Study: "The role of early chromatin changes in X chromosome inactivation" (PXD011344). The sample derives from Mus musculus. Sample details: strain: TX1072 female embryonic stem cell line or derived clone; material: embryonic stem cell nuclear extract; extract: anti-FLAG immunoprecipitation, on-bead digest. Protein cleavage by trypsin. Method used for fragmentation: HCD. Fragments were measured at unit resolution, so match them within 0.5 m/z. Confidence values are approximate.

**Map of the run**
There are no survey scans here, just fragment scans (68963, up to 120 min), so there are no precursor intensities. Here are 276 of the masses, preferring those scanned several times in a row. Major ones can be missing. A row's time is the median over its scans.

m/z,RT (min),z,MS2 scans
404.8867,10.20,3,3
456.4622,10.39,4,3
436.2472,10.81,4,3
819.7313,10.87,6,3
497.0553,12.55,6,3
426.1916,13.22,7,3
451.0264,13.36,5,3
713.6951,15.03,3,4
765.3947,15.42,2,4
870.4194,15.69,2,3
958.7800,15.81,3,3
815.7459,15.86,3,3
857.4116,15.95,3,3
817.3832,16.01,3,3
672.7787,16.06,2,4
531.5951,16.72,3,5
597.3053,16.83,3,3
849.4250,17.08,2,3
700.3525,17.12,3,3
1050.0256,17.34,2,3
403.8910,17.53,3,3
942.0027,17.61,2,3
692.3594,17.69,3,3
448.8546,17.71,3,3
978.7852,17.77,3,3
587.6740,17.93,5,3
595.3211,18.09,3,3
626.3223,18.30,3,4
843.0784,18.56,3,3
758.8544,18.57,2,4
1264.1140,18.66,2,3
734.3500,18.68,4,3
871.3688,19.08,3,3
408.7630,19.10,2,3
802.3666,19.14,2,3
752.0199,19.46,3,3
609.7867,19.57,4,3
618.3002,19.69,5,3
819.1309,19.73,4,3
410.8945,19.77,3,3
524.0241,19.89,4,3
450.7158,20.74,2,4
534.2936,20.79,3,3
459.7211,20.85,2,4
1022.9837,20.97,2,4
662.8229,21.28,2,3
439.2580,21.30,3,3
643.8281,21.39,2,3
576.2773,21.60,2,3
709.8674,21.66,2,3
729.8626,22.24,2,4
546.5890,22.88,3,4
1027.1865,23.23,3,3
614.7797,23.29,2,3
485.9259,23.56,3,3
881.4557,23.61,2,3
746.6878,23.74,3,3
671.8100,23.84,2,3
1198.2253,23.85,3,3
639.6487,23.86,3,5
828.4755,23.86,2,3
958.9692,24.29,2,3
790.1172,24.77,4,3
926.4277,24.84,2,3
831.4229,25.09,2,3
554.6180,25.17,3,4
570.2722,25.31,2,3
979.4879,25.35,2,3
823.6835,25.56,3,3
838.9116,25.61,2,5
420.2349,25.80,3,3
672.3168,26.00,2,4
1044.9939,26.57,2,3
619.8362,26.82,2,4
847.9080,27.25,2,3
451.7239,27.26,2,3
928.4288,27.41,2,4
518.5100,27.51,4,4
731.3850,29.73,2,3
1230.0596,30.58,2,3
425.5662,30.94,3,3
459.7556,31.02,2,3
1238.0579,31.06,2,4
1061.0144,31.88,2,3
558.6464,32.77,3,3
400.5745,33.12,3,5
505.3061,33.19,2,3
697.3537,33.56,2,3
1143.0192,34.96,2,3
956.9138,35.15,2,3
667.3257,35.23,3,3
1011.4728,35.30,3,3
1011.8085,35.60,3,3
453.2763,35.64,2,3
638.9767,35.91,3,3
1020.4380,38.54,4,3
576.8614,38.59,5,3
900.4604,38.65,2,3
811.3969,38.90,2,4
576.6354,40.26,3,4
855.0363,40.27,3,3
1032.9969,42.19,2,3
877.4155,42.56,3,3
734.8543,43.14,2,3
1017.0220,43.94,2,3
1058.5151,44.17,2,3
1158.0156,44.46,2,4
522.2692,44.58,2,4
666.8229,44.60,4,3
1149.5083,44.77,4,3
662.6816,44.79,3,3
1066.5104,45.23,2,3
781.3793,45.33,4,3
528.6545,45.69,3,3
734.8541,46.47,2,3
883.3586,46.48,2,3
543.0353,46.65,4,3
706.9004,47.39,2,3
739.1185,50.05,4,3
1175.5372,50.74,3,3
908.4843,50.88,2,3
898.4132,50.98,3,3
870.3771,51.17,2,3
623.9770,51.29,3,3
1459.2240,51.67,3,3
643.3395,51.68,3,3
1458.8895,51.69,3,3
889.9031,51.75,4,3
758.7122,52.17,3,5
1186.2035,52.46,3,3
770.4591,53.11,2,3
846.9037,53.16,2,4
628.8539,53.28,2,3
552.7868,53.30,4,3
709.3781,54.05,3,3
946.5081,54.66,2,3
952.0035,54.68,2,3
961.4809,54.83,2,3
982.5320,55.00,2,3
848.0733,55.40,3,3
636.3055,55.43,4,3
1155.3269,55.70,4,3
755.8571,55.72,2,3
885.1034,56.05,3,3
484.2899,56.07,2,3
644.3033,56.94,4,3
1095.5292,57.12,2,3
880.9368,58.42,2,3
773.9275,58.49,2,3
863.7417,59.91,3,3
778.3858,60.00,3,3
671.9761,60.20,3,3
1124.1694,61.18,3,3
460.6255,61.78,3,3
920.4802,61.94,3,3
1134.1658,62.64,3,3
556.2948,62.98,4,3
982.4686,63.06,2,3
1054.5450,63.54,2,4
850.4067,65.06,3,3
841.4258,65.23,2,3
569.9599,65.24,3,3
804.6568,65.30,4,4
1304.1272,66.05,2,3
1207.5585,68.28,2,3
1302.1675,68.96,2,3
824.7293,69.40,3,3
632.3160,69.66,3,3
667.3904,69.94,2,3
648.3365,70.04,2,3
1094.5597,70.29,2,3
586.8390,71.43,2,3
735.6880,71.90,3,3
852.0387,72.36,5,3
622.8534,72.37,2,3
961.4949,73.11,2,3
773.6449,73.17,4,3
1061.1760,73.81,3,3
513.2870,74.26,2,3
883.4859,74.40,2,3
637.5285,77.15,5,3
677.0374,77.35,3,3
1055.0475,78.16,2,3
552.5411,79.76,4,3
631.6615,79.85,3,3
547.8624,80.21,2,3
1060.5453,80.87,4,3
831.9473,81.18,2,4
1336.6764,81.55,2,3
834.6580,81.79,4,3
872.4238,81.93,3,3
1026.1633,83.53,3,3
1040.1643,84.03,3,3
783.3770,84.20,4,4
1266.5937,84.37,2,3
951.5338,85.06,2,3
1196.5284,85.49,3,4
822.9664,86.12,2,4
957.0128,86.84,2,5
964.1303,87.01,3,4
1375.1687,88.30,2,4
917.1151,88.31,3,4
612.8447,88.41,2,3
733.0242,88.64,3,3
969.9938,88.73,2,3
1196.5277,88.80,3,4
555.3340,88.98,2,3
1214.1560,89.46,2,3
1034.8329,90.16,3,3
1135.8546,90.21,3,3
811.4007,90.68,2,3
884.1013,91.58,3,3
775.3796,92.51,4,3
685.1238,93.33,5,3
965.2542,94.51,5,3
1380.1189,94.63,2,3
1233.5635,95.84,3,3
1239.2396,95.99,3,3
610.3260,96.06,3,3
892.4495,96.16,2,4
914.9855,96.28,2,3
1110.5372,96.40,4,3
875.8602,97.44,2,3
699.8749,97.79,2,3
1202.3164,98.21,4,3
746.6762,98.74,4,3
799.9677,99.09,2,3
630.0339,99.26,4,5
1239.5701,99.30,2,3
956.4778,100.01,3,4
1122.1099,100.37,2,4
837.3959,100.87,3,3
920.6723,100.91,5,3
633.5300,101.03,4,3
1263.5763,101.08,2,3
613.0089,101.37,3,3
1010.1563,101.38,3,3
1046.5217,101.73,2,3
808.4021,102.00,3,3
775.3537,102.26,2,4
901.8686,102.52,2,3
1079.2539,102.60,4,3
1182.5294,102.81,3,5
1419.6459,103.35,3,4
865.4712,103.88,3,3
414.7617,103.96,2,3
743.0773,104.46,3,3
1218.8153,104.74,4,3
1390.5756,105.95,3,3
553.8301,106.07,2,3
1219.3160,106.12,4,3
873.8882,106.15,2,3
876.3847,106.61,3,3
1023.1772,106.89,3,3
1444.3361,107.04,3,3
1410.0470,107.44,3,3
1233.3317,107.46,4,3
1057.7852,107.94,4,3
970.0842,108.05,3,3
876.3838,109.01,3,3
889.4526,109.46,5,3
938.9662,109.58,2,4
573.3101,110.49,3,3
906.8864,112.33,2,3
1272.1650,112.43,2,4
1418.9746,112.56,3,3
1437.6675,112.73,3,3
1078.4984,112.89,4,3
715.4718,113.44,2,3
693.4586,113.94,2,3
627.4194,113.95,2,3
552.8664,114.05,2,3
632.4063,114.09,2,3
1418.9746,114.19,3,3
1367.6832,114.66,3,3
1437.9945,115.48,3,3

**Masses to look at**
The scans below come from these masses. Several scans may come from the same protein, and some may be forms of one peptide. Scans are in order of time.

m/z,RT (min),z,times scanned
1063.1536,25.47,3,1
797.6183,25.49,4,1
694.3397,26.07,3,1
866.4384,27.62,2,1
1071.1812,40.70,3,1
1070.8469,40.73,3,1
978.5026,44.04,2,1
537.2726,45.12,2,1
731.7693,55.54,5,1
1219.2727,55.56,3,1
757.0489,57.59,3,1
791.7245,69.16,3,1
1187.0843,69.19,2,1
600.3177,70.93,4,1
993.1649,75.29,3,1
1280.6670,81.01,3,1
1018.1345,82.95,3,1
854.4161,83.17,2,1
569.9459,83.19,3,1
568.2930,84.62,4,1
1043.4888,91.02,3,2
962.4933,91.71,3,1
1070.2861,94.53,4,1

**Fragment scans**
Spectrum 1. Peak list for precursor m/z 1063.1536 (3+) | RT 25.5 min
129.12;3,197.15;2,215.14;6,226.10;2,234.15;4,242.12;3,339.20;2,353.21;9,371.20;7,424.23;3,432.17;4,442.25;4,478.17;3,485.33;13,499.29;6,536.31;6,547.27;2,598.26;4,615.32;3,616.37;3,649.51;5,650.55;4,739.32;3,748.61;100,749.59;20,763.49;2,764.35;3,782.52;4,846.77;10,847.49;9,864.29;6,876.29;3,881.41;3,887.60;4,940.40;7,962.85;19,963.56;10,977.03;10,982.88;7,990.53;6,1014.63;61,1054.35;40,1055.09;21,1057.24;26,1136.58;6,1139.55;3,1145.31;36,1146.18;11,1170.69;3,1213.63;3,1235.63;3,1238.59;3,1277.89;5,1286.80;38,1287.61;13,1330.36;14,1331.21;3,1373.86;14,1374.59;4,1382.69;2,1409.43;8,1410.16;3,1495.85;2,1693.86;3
Sequence: ELQASSPWPGHQYRDQQTQTSFHEDSK
P(correct): 0.90
Other contenders: nothing close
Assigned peaks:
129.12  y1-H2O
215.14  a2
234.15  y2
353.21  b3-H2O
371.20  b3
424.23  b4-H2O
442.25  b4
478.17  y4
615.32  y5
990.53  y16-H2O++
1014.63  b26+++
1057.24  prec-H2O+++
1145.31  y19++
1213.63  b21++
1286.80  y21++
1330.36  y22++
1373.86  y23++
1409.43  y24++

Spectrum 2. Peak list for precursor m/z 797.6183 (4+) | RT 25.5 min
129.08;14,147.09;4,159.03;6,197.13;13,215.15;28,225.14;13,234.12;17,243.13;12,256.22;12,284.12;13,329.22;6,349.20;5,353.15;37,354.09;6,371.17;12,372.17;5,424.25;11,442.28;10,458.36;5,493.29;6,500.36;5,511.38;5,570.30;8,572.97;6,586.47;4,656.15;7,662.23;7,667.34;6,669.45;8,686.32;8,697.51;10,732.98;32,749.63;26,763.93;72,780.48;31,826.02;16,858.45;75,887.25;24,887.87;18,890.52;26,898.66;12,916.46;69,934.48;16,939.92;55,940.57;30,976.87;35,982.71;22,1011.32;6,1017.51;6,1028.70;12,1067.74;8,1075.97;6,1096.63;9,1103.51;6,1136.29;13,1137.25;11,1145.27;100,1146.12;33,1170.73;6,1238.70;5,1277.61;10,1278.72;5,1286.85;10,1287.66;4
The same neutral mass as scan 1, at another charge and at about the same time. Recurring here: scan 1's b3, b4, y2, y19++ and y21++.
Sequence: ELQASSPWPGHQYRDQQTQTSFHEDSK
P(correct): 0.99
Other contenders: nothing close
Assigned peaks:
129.08  y1-H2O
147.09  y1
159.03  immonium W
215.15  a2
225.14  b2-H2O
234.12  y2
243.13  b2
349.20  y3
353.15  b3-H2O
371.17  b3
424.25  b4-H2O
442.28  b4
511.38  b5-H2O
763.93  y19+++
780.48  b20+++
826.02  y20+++
858.45  y21+++ or b22+++
887.25  y22+++
916.46  y23+++
939.92  y24+++
982.71  y25+++
1067.74  y17++
1096.63  y18++
1136.29  y19-H2O++
1145.27  y19++
1277.61  y21-H2O++
1286.85  y21++

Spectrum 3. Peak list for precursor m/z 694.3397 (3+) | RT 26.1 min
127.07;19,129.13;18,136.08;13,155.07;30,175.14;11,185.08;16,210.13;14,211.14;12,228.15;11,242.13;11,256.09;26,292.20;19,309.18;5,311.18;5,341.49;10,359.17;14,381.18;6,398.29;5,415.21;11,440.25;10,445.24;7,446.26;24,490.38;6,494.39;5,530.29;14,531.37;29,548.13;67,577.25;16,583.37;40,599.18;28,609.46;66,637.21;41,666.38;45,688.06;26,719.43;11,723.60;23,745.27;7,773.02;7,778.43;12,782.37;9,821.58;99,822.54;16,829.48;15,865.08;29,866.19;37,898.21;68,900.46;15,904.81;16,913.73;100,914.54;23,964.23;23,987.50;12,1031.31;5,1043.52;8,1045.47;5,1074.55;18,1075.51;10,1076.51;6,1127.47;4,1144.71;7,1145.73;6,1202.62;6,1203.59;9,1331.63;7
Sequence: GPTPSPVNEQSSAFVHSSPR
P(correct): 0.99
Other contenders: nothing close
Assigned peaks:
127.07  a2
155.07  b2
175.14  y1
228.15  a3
256.09  b3
292.20  y5++
359.17  y3
415.21  y7++
440.25  b5
446.26  y4
494.39  y9++
548.13  y15+++ or b11++
577.25  y16+++
583.37  y5
609.46  y17+++
666.38  y12++
723.60  y13++
773.02  y14++
821.58  y15++
829.48  y7
865.08  y16++
900.46  y8
913.73  y17++
964.23  y18++
987.50  y9
1074.55  y10
1075.51  y10 isotope
1202.62  y11
1331.63  y12

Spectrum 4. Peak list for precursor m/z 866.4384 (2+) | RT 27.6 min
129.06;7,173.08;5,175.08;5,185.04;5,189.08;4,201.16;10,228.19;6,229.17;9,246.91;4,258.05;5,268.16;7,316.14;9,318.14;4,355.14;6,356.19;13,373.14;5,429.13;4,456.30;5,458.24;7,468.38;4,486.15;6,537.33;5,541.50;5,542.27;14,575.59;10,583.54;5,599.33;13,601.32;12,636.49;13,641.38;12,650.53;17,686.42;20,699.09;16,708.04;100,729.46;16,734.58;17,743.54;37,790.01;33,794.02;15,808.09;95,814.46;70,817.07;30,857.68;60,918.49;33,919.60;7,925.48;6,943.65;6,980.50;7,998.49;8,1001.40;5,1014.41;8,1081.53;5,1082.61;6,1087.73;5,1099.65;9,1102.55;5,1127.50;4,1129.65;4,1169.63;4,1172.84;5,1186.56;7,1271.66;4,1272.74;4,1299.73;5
Sequence: RAQWGSKPSTSLDAEV
P(correct): 0.99
Other contenders: nothing close
Assigned peaks:
129.06  a1
228.19  b2
229.17  y2-H2O
318.14  y3
356.19  b3
542.27  b4
599.33  b5
641.38  b12-H2O++
650.53  b12++
686.42  b6
708.04  b13++
734.58  y7 or b14-H2O++
743.54  b14++
808.09  b15++
814.46  b7
857.68  prec-H2O++
918.49  y9
919.60  y9 isotope
980.50  b9-H2O
998.49  b9
1081.53  b10-H2O
1082.61  b10-NH3
1099.65  b10
1169.63  b11-NH3
1186.56  b11
1299.73  b12

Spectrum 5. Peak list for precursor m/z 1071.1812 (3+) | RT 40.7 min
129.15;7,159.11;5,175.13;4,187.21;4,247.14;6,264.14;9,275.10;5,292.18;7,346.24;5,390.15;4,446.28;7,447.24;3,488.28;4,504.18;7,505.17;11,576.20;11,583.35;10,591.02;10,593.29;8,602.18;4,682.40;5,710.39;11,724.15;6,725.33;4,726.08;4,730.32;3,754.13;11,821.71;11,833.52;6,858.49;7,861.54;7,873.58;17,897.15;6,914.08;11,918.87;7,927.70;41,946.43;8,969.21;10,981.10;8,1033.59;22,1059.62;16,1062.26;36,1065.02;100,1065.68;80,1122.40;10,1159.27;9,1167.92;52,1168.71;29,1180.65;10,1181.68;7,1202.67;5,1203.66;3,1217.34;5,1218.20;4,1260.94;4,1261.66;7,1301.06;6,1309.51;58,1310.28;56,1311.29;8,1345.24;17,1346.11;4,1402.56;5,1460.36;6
Sequence: QYDDAPSVPRGPTPSPVN[Deamidated]EQSSAFVHSSPR at M+1
P(correct): 0.60
Other contenders: QYDDAPSVPRGPTPSPVNEQ[Deamidated]SSAFVHSSPR at M+1, probability 0.25
Assigned peaks (top candidate):
175.13  y1
264.14  a2
275.10  b2-NH3
292.18  b2
390.15  b3-NH3
446.28  y4
504.18  b4-H2O
505.17  b4-NH3
576.20  b5-NH3
583.35  y5
593.29  b5
682.40  y6
821.71  y15++
833.52  b16++
858.49  b8-H2O
873.58  y25+++
914.08  y17++
1065.02  prec-H2O+++
1159.27  y22-H2O++
1167.92  y22++
1202.67  y11
1203.66  y11 isotope
1309.51  y25++
1345.24  y26++
1402.56  y27++
1460.36  y28++

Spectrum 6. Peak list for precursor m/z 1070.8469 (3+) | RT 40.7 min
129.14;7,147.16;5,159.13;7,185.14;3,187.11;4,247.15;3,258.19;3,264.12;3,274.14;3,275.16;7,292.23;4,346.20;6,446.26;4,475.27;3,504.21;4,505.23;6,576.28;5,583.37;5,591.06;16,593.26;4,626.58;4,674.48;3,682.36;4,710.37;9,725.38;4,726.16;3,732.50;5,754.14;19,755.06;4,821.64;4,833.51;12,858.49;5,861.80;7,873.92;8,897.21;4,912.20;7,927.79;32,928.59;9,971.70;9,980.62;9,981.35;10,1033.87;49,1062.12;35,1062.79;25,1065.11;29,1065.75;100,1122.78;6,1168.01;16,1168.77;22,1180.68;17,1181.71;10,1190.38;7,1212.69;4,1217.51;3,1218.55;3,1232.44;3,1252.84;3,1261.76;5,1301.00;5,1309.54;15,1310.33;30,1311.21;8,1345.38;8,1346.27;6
Sequence: QYDDAPSVPRGPTPSPVNEQSSAFVHSSPR at M+1
P(correct): 0.60
Other contenders: QYDDAPSVPRGPTPSPVN[Deamidated]EQSSAFVHSSPR, probability 0.10; QYDDAPSVPRGPTPSPVNEQ[Deamidated]SSAFVHSSPR, probability 0.10; something else, probability 0.20
Assigned peaks (top candidate):
264.12  a2
274.14  b2-H2O
275.16  b2-NH3
446.26  y4
504.21  b4-H2O
505.23  b4-NH3
576.28  b5-NH3
583.37  y5
593.26  b5
682.36  y6
821.64  y15++
833.51  b16++
980.62  b28+++
1168.01  y22++
1309.54  y25++

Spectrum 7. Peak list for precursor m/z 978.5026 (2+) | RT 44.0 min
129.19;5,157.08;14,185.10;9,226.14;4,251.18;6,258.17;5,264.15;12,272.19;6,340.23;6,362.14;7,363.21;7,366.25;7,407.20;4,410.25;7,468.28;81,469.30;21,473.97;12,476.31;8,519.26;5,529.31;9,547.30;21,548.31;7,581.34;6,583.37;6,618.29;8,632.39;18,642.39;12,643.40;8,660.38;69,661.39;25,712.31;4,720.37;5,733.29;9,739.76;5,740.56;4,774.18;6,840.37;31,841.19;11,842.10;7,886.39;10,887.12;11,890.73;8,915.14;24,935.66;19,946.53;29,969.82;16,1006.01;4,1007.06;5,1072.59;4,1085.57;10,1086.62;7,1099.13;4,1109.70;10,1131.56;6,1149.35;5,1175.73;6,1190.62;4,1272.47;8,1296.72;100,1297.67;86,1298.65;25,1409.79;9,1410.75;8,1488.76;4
Sequence: SPPQHIPNPYLEDPVPR
P(correct): 0.99
Other contenders: nothing close
Assigned peaks:
157.08  a2 or y1-H2O
185.10  b2
264.15  b3-H2O
272.19  y2
410.25  b4
468.28  y4
469.30  y4 isotope
519.26  a5
529.31  b5-H2O
547.30  b5
548.31  b5 isotope
583.37  y5
632.39  a6
642.39  b6-H2O
660.38  b6
661.39  b6 isotope
712.31  y6
886.39  y15++
969.82  prec-H2O++
1085.57  y9
1086.62  y9 isotope
1131.56  b10
1296.72  y11
1297.67  y11 isotope
1409.79  y12
1410.75  y12 isotope
1488.76  b13

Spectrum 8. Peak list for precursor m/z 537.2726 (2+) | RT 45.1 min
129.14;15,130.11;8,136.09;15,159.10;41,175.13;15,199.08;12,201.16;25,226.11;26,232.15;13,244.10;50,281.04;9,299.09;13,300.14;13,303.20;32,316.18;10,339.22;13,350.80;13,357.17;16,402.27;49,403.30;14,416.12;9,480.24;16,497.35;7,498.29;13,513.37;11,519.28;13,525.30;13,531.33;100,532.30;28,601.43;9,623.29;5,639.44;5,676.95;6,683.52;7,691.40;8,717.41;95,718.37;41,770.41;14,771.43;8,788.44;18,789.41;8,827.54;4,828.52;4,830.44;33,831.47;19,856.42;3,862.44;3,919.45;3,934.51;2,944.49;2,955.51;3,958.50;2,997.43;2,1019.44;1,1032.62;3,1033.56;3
Sequence: ENLWEVAGR
P(correct): 0.99
Other contenders: nothing close
Assigned peaks:
159.10  immonium W
175.13  y1
226.11  b2-H2O
232.15  y2
244.10  b2
303.20  y3
339.22  b3-H2O
357.17  b3
402.27  y4
403.30  y4 isotope
513.37  y5-H2O
525.30  b4-H2O
531.33  y5
532.30  y5 isotope
717.41  y6
718.37  y6 isotope
830.44  y7
831.47  y7 isotope
944.49  y8

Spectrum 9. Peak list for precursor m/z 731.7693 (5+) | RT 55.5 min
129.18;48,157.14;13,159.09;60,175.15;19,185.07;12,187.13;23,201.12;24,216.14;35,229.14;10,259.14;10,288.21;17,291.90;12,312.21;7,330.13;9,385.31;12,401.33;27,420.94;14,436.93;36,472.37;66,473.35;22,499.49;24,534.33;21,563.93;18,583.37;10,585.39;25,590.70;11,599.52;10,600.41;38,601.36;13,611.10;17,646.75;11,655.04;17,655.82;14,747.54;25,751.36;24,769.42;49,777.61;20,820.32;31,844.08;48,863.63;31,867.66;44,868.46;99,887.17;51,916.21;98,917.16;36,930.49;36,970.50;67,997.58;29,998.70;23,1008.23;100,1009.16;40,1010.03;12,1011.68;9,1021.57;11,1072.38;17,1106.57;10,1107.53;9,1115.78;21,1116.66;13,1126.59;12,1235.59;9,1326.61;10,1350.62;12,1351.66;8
Sequence: SVERLPSVEEAEVSKPSPPASKDEDEDFQAILR
P(correct): 0.99
Other contenders: nothing close
Assigned peaks:
157.14  y1-H2O
159.09  a2
175.15  y1
187.13  b2
288.21  y2
385.31  b7++
401.33  y3
472.37  y4
473.35  y4 isotope
499.49  b9++
563.93  b10++
583.37  y5-NH3
585.39  b5
599.52  b11++
600.41  y5
601.36  y5 isotope
611.10  y16+++
747.54  y6
751.36  b7-H2O
769.42  b7
820.32  y22+++
844.08  y23+++
867.66  y15++
868.46  b8
887.17  y24+++
916.21  y16++
970.50  b27+++
997.58  b9
998.70  b9 isotope
1008.23  y18++
1072.38  y19++
1106.57  y9
1115.78  y20++
1126.59  b10
1235.59  y10
1326.61  b12
1350.62  y11
1351.66  y11 isotope

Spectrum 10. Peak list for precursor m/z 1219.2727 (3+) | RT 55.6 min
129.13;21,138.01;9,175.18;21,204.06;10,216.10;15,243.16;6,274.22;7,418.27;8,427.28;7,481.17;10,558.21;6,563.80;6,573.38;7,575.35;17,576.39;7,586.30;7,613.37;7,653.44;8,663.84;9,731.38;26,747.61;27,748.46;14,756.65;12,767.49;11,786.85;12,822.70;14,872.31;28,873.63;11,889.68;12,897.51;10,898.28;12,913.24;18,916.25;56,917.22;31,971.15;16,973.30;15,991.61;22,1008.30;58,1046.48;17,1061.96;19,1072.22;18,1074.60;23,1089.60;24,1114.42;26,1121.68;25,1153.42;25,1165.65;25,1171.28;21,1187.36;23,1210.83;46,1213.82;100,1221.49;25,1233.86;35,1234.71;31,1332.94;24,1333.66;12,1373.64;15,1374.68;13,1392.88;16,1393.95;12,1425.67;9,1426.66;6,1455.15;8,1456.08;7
Sequence: unidentified

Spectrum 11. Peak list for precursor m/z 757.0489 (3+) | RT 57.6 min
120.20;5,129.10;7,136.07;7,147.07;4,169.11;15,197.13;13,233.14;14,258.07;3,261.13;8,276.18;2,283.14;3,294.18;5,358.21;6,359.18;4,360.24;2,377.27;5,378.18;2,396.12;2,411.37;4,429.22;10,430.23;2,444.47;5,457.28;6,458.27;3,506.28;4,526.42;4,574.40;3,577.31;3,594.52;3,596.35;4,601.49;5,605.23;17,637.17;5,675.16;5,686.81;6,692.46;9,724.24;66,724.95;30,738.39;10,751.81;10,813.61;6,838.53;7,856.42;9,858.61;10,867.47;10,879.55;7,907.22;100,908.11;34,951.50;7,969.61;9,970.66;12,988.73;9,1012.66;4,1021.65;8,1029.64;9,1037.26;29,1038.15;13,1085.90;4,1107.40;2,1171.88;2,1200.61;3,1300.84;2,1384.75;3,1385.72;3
Sequence: VPPYPPSFPSPSEPMRNLEK
P(correct): 0.99
Other contenders: nothing close
Assigned peaks:
120.20  immonium F
129.10  y1-H2O
136.07  immonium Y
147.07  y1
169.11  a2
197.13  b2
258.07  y2-H2O
294.18  b3
429.22  a4
444.47  y7++
457.28  b4
605.23  y16+++
724.24  y19+++
738.39  b7
858.61  y15++
867.47  b8-H2O
907.22  y16++
988.73  y17++ or b18-H2O++
1037.26  y18++
1200.61  y10
1384.75  y12
1385.72  y12 isotope

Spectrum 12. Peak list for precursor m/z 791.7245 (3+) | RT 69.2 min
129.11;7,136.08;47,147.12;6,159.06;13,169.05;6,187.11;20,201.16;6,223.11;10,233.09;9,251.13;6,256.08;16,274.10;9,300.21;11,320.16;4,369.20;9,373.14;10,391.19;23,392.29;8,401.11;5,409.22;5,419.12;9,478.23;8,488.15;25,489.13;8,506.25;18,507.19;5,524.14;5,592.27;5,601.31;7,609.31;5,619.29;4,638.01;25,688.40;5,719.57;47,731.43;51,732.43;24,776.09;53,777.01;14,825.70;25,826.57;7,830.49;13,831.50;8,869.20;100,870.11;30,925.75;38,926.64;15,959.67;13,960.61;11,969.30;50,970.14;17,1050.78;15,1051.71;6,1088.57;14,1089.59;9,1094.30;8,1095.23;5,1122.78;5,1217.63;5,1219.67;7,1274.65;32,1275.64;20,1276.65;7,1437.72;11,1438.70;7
Sequence: EGSYSISVLYGEEEVPRSPFK
P(correct): 0.99
Other contenders: nothing close
Assigned peaks:
129.11  y1-H2O
136.08  immonium Y
147.12  y1
159.06  a2
169.05  b2-H2O
187.11  b2
256.08  b3-H2O
274.10  b3
373.14  y3-H2O
391.19  y3
392.29  y3 isotope
409.22  a4
419.12  b4-H2O
478.23  y4
506.25  b5-H2O
507.19  b5-H2O isotope
524.14  b5
619.29  b6-H2O
638.01  y11++
719.57  y12++
731.43  y6
732.43  y6 isotope
776.09  y13++
825.70  y14++
830.49  y7
831.50  y7 isotope
869.20  y15++
925.75  y16++
959.67  y8
969.30  y17++
1050.78  y18++
1088.57  y9
1089.59  y9 isotope
1094.30  y19++
1122.78  y20++
1217.63  y10
1274.65  y11
1275.64  y11 isotope
1437.72  y12
1438.70  y12 isotope

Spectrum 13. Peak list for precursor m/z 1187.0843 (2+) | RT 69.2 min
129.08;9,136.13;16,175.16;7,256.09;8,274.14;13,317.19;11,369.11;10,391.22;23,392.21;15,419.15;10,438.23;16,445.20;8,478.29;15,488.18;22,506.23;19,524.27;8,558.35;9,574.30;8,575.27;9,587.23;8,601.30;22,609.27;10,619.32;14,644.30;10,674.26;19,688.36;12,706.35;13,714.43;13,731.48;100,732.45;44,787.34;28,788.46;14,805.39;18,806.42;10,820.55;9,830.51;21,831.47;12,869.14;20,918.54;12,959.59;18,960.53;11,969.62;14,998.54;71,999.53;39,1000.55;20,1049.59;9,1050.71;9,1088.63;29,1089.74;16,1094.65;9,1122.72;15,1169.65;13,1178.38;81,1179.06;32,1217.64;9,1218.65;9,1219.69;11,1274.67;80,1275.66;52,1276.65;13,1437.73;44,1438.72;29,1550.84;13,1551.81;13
The same neutral mass as scan 12, at another charge and at about the same time. Shared peaks include scan 12's y8, y9, y10, y11, y12, y15++, y18++ and y20++.
Sequence: EGSYSISVLYGEEEVPRSPFK
P(correct): 0.99
Other contenders: nothing close
Assigned peaks:
129.08  y1-H2O
136.13  immonium Y
256.09  b3-H2O
274.14  b3
391.22  y3
419.15  b4-H2O
478.29  y4
506.23  b5-H2O
524.27  b5
609.27  a6
619.32  b6-H2O
706.35  b7-H2O
714.43  y6-NH3
731.48  y6
732.45  y6 isotope
805.39  b8-H2O
806.42  b8-H2O isotope
830.51  y7
831.47  y7 isotope
869.14  y15++
918.54  b9-H2O
959.59  y8
960.53  y8 isotope
1050.71  y18++
1088.63  y9
1089.74  y9 isotope
1122.72  y20++
1178.38  prec-H2O++
1179.06  prec-NH3++
1217.64  y10
1218.65  y10 isotope
1274.67  y11
1275.66  y11 isotope
1437.73  y12
1438.72  y12 isotope
1550.84  y13
1551.81  y13 isotope

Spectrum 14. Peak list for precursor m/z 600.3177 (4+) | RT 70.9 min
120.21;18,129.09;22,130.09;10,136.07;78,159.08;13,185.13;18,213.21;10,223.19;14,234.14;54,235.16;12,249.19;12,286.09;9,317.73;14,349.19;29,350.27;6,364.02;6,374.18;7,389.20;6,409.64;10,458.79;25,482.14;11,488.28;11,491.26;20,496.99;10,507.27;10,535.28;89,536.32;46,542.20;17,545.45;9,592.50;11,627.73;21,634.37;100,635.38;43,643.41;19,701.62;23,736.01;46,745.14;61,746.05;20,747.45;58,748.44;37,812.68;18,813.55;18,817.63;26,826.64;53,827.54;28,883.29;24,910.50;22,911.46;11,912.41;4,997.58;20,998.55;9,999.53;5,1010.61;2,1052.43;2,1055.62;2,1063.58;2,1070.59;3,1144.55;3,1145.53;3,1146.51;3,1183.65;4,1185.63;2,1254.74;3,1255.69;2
Sequence: KETFHGLKELAFSYLVWDSK
P(correct): 0.99
Other contenders: nothing close
Assigned peaks:
120.21  immonium F
129.09  y1-H2O
136.07  immonium Y
159.08  immonium W
234.14  y2
317.73  y5++
349.19  y3
350.27  y3 isotope
374.18  y6++
488.28  b4-H2O
496.99  b13+++
535.28  y4
592.50  b10++
627.73  b11++
634.37  y5
635.38  y5 isotope
643.41  b5
701.62  b12++
736.01  b13-H2O++
745.14  b13++
747.45  y6
817.63  b14-H2O++
826.64  b14++
883.29  b15++
910.50  y7
911.46  y7 isotope
997.58  y8
998.55  y8 isotope
1070.59  b9
1144.55  y9
1183.65  b10
1254.74  b11
1255.69  b11 isotope

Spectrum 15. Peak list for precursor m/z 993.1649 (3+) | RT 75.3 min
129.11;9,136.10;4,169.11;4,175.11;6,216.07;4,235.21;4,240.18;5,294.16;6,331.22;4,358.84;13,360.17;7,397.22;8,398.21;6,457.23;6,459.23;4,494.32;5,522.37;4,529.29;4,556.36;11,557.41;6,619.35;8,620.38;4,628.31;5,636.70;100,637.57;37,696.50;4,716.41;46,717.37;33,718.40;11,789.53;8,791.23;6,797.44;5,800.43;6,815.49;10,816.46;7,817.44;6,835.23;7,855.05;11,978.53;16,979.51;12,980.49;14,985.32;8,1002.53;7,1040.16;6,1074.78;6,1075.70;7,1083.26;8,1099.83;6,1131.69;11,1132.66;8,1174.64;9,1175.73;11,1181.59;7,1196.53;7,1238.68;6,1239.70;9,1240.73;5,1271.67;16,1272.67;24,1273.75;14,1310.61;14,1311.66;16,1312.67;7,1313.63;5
Sequence: SKDPSHELGMLDPGLEPPVYVPPPSYR
P(correct): 0.99
Other contenders: nothing close
Assigned peaks:
136.10  immonium Y
175.11  y1
216.07  b2
331.22  b3
358.84  y6++
522.37  y4
619.35  y5
620.38  y5 isotope
636.70  y11++
716.41  y6
789.53  b15++
797.44  y7-H2O
815.49  y7
816.46  y7 isotope
978.53  y8
979.51  y8 isotope
1131.69  b21++
1174.64  y10
1271.67  y11
1310.61  b12
1311.66  b25-H2O++

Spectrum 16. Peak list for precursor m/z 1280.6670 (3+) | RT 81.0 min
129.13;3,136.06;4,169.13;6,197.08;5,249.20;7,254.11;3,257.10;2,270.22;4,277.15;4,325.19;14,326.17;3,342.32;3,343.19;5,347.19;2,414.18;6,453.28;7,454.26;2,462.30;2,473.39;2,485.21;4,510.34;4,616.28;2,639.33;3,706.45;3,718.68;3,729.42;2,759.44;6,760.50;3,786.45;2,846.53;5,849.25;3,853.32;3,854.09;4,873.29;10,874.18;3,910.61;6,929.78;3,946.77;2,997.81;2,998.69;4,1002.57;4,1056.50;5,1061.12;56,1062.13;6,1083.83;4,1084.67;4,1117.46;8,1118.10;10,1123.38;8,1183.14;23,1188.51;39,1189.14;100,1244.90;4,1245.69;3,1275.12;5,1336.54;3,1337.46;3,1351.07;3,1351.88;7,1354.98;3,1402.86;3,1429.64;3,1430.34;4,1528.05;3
Sequence: YIPVQQGPVGVN[Deamidated]VTYGGDHIPKSPFSVGVSPSLDLSK
P(correct): 0.45
Other contenders: something else, probability 0.55
Assigned peaks:
129.13  y1-H2O
249.20  a2
277.15  b2
347.19  y3
462.30  y4
729.42  b6
759.44  y7
786.45  b7
846.53  y8
873.29  y17++
929.78  y18++
1002.57  y10
1188.51  y12
1351.88  y26++
1528.05  y30++

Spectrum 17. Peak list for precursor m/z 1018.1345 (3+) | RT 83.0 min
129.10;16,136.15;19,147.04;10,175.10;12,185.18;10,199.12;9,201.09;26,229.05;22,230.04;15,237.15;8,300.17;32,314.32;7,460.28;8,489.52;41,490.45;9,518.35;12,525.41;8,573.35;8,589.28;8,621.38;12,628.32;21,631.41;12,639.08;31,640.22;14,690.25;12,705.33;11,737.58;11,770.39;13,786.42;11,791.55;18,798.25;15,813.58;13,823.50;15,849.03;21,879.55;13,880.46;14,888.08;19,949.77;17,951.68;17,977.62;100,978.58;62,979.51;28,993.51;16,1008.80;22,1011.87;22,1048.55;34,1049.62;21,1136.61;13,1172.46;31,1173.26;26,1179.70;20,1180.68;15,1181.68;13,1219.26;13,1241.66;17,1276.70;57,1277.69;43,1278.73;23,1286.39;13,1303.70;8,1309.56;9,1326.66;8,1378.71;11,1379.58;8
Sequence: MDCQECPEGYRVTYTPMAPGSYLISIK
P(correct): 0.90
Other contenders: nothing close
Assigned peaks:
129.10  y1-H2O
136.15  immonium Y
147.04  y1
229.05  b2-H2O
460.28  y4
489.52  y9++
573.35  y5
589.28  b5-H2O
639.08  y12++
823.50  y7
880.46  y8
977.62  y9
978.58  y9 isotope
993.51  b9
1048.55  y10
1049.62  y10 isotope
1172.46  y21++
1179.70  y11
1180.68  y11 isotope
1276.70  y12
1277.69  y12 isotope

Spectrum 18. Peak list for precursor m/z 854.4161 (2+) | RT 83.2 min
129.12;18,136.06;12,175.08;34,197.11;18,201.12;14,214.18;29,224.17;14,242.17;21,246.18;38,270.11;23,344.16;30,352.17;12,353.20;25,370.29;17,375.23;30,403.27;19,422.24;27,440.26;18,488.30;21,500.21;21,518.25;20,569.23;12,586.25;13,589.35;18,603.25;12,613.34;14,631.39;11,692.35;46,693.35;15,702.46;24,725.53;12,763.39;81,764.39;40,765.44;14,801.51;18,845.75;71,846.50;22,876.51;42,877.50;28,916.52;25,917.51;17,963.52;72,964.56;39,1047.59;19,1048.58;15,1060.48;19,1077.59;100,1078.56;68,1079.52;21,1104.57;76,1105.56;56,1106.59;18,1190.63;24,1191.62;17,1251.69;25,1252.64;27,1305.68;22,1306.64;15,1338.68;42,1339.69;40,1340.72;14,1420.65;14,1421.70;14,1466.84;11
Sequence: SSLDDLNSLACTIEAR
P(correct): 0.99
Other contenders: nothing close
Assigned peaks:
175.08  b2 or y1
246.18  y2
270.11  b3-H2O
375.23  y3
403.27  b4
488.30  y4
500.21  b5-H2O
518.25  b5
589.35  y5
603.25  a6
613.34  b6-H2O
631.39  b6
692.35  y6
693.35  y6 isotope
763.39  y7
764.39  y7 isotope
845.75  prec-H2O++
876.51  y8
877.50  y8 isotope
963.52  y9
964.56  y9 isotope
1060.48  y10-NH3
1077.59  y10
1078.56  y10 isotope
1190.63  y11
1191.62  y11 isotope
1305.68  y12
1306.64  y12 isotope
1420.65  y13
1421.70  y13 isotope

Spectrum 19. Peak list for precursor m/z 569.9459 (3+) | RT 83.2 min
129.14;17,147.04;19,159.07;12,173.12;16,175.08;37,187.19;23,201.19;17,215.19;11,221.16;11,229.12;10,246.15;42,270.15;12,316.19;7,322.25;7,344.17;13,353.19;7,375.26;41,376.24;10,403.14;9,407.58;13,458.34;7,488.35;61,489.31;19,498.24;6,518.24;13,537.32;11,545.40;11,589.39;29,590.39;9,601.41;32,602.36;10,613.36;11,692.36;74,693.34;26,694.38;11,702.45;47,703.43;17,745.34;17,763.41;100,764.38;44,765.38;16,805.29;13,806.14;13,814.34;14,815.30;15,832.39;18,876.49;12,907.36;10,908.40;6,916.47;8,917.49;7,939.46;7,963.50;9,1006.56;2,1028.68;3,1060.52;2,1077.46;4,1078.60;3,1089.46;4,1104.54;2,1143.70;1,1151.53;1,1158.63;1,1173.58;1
Same neutral mass as scan 18, in a different charge state and at about the same time. Shared peaks include that scan's y3, y4, y5, y6, y7, y8, y9 and y10.
Sequence: SSLDDLNSLACTIEAR
P(correct): 0.99
Other contenders: nothing close
Assigned peaks:
147.04  a2
175.08  b2 or y1
229.12  y2-NH3
246.15  y2
270.15  b3-H2O
316.19  b6++
375.26  y3
376.24  y3 isotope
403.14  b4
488.35  y4
489.31  y4 isotope
518.24  b5
589.39  y5
590.39  y5 isotope
613.36  b6-H2O
692.36  y6
693.34  y6 isotope
745.34  b7
763.41  y7
764.38  y7 isotope
814.34  b8-H2O
832.39  b8
876.49  y8
963.50  y9
1060.52  y10-NH3
1077.46  y10
1078.60  y10 isotope

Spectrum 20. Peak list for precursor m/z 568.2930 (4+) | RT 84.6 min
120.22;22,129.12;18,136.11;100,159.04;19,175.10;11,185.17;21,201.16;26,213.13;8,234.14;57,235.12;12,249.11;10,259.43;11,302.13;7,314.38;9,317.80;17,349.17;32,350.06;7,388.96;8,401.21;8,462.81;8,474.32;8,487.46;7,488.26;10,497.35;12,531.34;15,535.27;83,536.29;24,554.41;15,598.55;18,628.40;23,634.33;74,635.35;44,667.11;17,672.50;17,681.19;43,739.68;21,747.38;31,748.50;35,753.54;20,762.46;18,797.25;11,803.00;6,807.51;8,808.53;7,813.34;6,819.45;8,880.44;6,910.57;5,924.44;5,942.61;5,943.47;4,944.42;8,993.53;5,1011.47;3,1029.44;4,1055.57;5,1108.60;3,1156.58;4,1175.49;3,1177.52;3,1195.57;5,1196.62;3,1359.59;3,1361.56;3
Compared with scan 14, the neutral mass is about 128.10 Da lighter. Recurring here: scan 14's y2, y3, y4, y5, y5++, y6 and y7. Shifted by that mass, divided by the ion's charge: that scan's b9 to 942.61 (b8 here), b10 to 1055.57 (b9 here), b13++ to 681.19 (b12++ here), b14++ to 762.46 (b13++ here).
Sequence: ETFHGLKELAFSYLVWDSK
P(correct): 0.99
Other contenders: nothing close
Assigned peaks:
120.22  immonium F
129.12  y1-H2O
136.11  immonium Y
159.04  immonium W
175.10  y3++
213.13  b2-H2O
234.14  y2
317.80  y5++
349.17  y3
350.06  y3 isotope
535.27  y4
536.29  y4 isotope
628.40  b11-H2O++
634.33  y5
681.19  b12++
747.38  y6
753.54  b13-H2O++
762.46  b13++
813.34  b7
910.57  y7
924.44  b8-H2O
942.61  b8
1011.47  y17-H2O++
1055.57  b9
1108.60  b10-H2O

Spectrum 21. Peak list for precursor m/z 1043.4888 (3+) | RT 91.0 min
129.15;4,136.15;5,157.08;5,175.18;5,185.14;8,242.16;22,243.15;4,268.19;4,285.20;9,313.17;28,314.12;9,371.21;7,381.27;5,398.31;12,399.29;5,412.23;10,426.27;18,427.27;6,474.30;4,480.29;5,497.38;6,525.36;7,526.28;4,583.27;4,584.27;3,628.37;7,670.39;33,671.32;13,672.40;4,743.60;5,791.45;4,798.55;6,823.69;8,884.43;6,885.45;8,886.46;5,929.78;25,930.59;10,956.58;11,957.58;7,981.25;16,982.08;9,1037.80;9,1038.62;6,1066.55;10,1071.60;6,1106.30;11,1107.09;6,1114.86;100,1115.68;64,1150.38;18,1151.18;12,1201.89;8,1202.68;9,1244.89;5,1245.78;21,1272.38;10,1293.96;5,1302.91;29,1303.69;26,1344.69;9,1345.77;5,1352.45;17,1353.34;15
Sequence: ALGALVDSCAPGLCPDWDSWDASKPVNNAR
P(correct): 0.99
Other contenders: nothing close
Assigned peaks:
175.18  y1
185.14  b2
242.16  b3
285.20  a4
313.17  b4
398.31  a5
426.27  b5
427.27  b5 isotope
474.30  y4
497.38  a6
525.36  b6
526.28  b6 isotope
670.39  y6
671.32  y6 isotope
798.55  y7
885.45  y8
886.46  y8 isotope
929.78  y16++
956.58  y9
957.58  y9 isotope
981.25  y17++
1071.60  y10
1114.86  y20++
1150.38  y21++
1201.89  y22++
1302.91  y24++
1344.69  y12
1345.77  y12 isotope
1352.45  y25++

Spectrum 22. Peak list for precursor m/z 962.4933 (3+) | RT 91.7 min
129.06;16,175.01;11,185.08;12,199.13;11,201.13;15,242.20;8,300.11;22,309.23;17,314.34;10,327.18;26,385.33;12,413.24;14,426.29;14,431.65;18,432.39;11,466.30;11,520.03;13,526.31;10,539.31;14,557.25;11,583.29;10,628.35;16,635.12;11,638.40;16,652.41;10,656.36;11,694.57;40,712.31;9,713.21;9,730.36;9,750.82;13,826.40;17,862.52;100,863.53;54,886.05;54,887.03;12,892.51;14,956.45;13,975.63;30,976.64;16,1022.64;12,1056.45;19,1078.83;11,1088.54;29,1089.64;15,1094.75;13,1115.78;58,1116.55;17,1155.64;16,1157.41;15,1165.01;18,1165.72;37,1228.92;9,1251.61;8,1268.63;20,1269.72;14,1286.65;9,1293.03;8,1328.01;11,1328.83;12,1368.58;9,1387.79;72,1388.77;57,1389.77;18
Sequence: ETPTQVGNGGDTEVLPCVLLPLADKYR
P(correct): 0.99
Other contenders: nothing close
Assigned peaks:
175.01  y1
300.11  a3
466.30  y3
539.31  b5-H2O
557.25  b5
628.35  a6
638.40  b6-H2O
652.41  y5
656.36  b6
694.57  y12++
713.21  b7
750.82  y13++
862.52  y7
863.53  y7 isotope
886.05  y25+++
975.63  y8
976.64  y8 isotope
1056.45  b11
1088.54  y9
1089.64  y9 isotope
1115.78  y21++
1157.41  b12
1165.01  y22++
1286.65  b13
1387.79  y12
1388.77  y12 isotope

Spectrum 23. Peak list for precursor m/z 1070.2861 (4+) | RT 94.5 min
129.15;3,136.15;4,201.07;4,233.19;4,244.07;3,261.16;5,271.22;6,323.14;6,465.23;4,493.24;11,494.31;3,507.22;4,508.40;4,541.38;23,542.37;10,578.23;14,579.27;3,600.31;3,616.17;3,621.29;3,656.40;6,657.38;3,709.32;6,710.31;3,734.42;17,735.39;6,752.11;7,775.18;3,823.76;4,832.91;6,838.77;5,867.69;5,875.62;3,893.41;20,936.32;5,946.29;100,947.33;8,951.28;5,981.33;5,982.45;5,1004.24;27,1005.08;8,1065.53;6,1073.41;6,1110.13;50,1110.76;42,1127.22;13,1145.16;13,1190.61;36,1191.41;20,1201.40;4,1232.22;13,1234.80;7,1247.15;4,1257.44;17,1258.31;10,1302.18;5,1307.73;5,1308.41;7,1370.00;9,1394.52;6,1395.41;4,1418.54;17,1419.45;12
Sequence: DLYDAMPGSPPQGLPPQPYPIATHGGSIQYIPFDDPRIR at M+1
P(correct): 0.90
Other contenders: nothing close
Assigned peaks:
136.15  immonium Y
201.07  a2
507.22  b4
508.40  y8++
541.38  y4
542.37  y4 isotope
578.23  b5
579.27  b5 isotope
656.40  y5
657.38  y5 isotope
709.32  b6
710.31  b6 isotope
946.29  y25+++
1004.24  b19-H2O++
1110.13  y30+++
1127.22  y20++
1190.61  y33+++
1257.44  y22++
1370.00  y24++
1418.54  y25++

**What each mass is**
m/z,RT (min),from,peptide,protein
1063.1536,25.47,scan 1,ELQASSPWPGHQYRDQQTQTSFHEDSK,Jcad
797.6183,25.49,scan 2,ELQASSPWPGHQYRDQQTQTSFHEDSK,Jcad
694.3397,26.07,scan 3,GPTPSPVNEQSSAFVHSSPR,Jcad
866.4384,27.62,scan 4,RAQWGSKPSTSLDAEV,Lad1
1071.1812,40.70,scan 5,QYDDAPSVPRGPTPSPVN[Deamidated]EQSSAFVHSSPR at M+1 (uncertain),Jcad
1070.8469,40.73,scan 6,QYDDAPSVPRGPTPSPVNEQSSAFVHSSPR at M+1 (modification uncertain),Jcad
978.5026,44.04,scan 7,SPPQHIPNPYLEDPVPR,Jcad
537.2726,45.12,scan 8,ENLWEVAGR,Jcad
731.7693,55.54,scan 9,SVERLPSVEEAEVSKPSPPASKDEDEDFQAILR,Lad1
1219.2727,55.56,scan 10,unknown,-
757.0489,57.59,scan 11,VPPYPPSFPSPSEPMRNLEK,Jcad
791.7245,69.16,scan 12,EGSYSISVLYGEEEVPRSPFK,Flna
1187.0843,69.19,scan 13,EGSYSISVLYGEEEVPRSPFK,Flna
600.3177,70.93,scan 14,KETFHGLKELAFSYLVWDSK,L1td1
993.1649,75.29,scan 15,SKDPSHELGMLDPGLEPPVYVPPPSYR,Jcad
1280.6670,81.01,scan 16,YIPVQQGPVGVN[Deamidated]VTYGGDHIPKSPFSVGVSPSLDLSK (only a guess),"Flna, if the peptide is right"
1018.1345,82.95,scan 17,MDCQECPEGYRVTYTPMAPGSYLISIK,Flna
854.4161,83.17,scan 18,SSLDDLNSLACTIEAR,L1td1
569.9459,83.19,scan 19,SSLDDLNSLACTIEAR,L1td1
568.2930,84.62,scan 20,ETFHGLKELAFSYLVWDSK,L1td1
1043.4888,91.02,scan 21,ALGALVDSCAPGLCPDWDSWDASKPVNNAR,Flna
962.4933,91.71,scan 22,ETPTQVGNGGDTEVLPCVLLPLADKYR,Jcad
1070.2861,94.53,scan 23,DLYDAMPGSPPQGLPPQPYPIATHGGSIQYIPFDDPRIR at M+1,Jcad

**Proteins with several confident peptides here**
- Scans 1, 2, 3, 5, 6, 7, 8, 11, 15, 22 and 23: 9 peptides of Junctional cadherin 5-associated protein (Jcad, Q5DTX6). These scans cover residues 150-158, 256-275, 324-367, 397-435, 472-501, 673-699 and 998-1024 of its 1320 residues.
- Scans 4 and 9: 2 peptides of Ladinin-1 (Lad1, P57016). These scans cover residues 56-88 and 513-528 of its 528 residues.
- Scans 12, 13, 17 and 21: 3 peptides of Filamin-A (Flna, Q8BTM8). These scans cover residues 197-226, 1516-1536 and 2474-2500 of its 2647 residues. Scan 16 may belong here too.
- Scans 14, 18, 19 and 20: 3 peptides of LINE-1 type transposase domain-containing protein 1 (L1td1, Q587J6). These scans cover residues 424-443 and 566-581 of its 782 residues.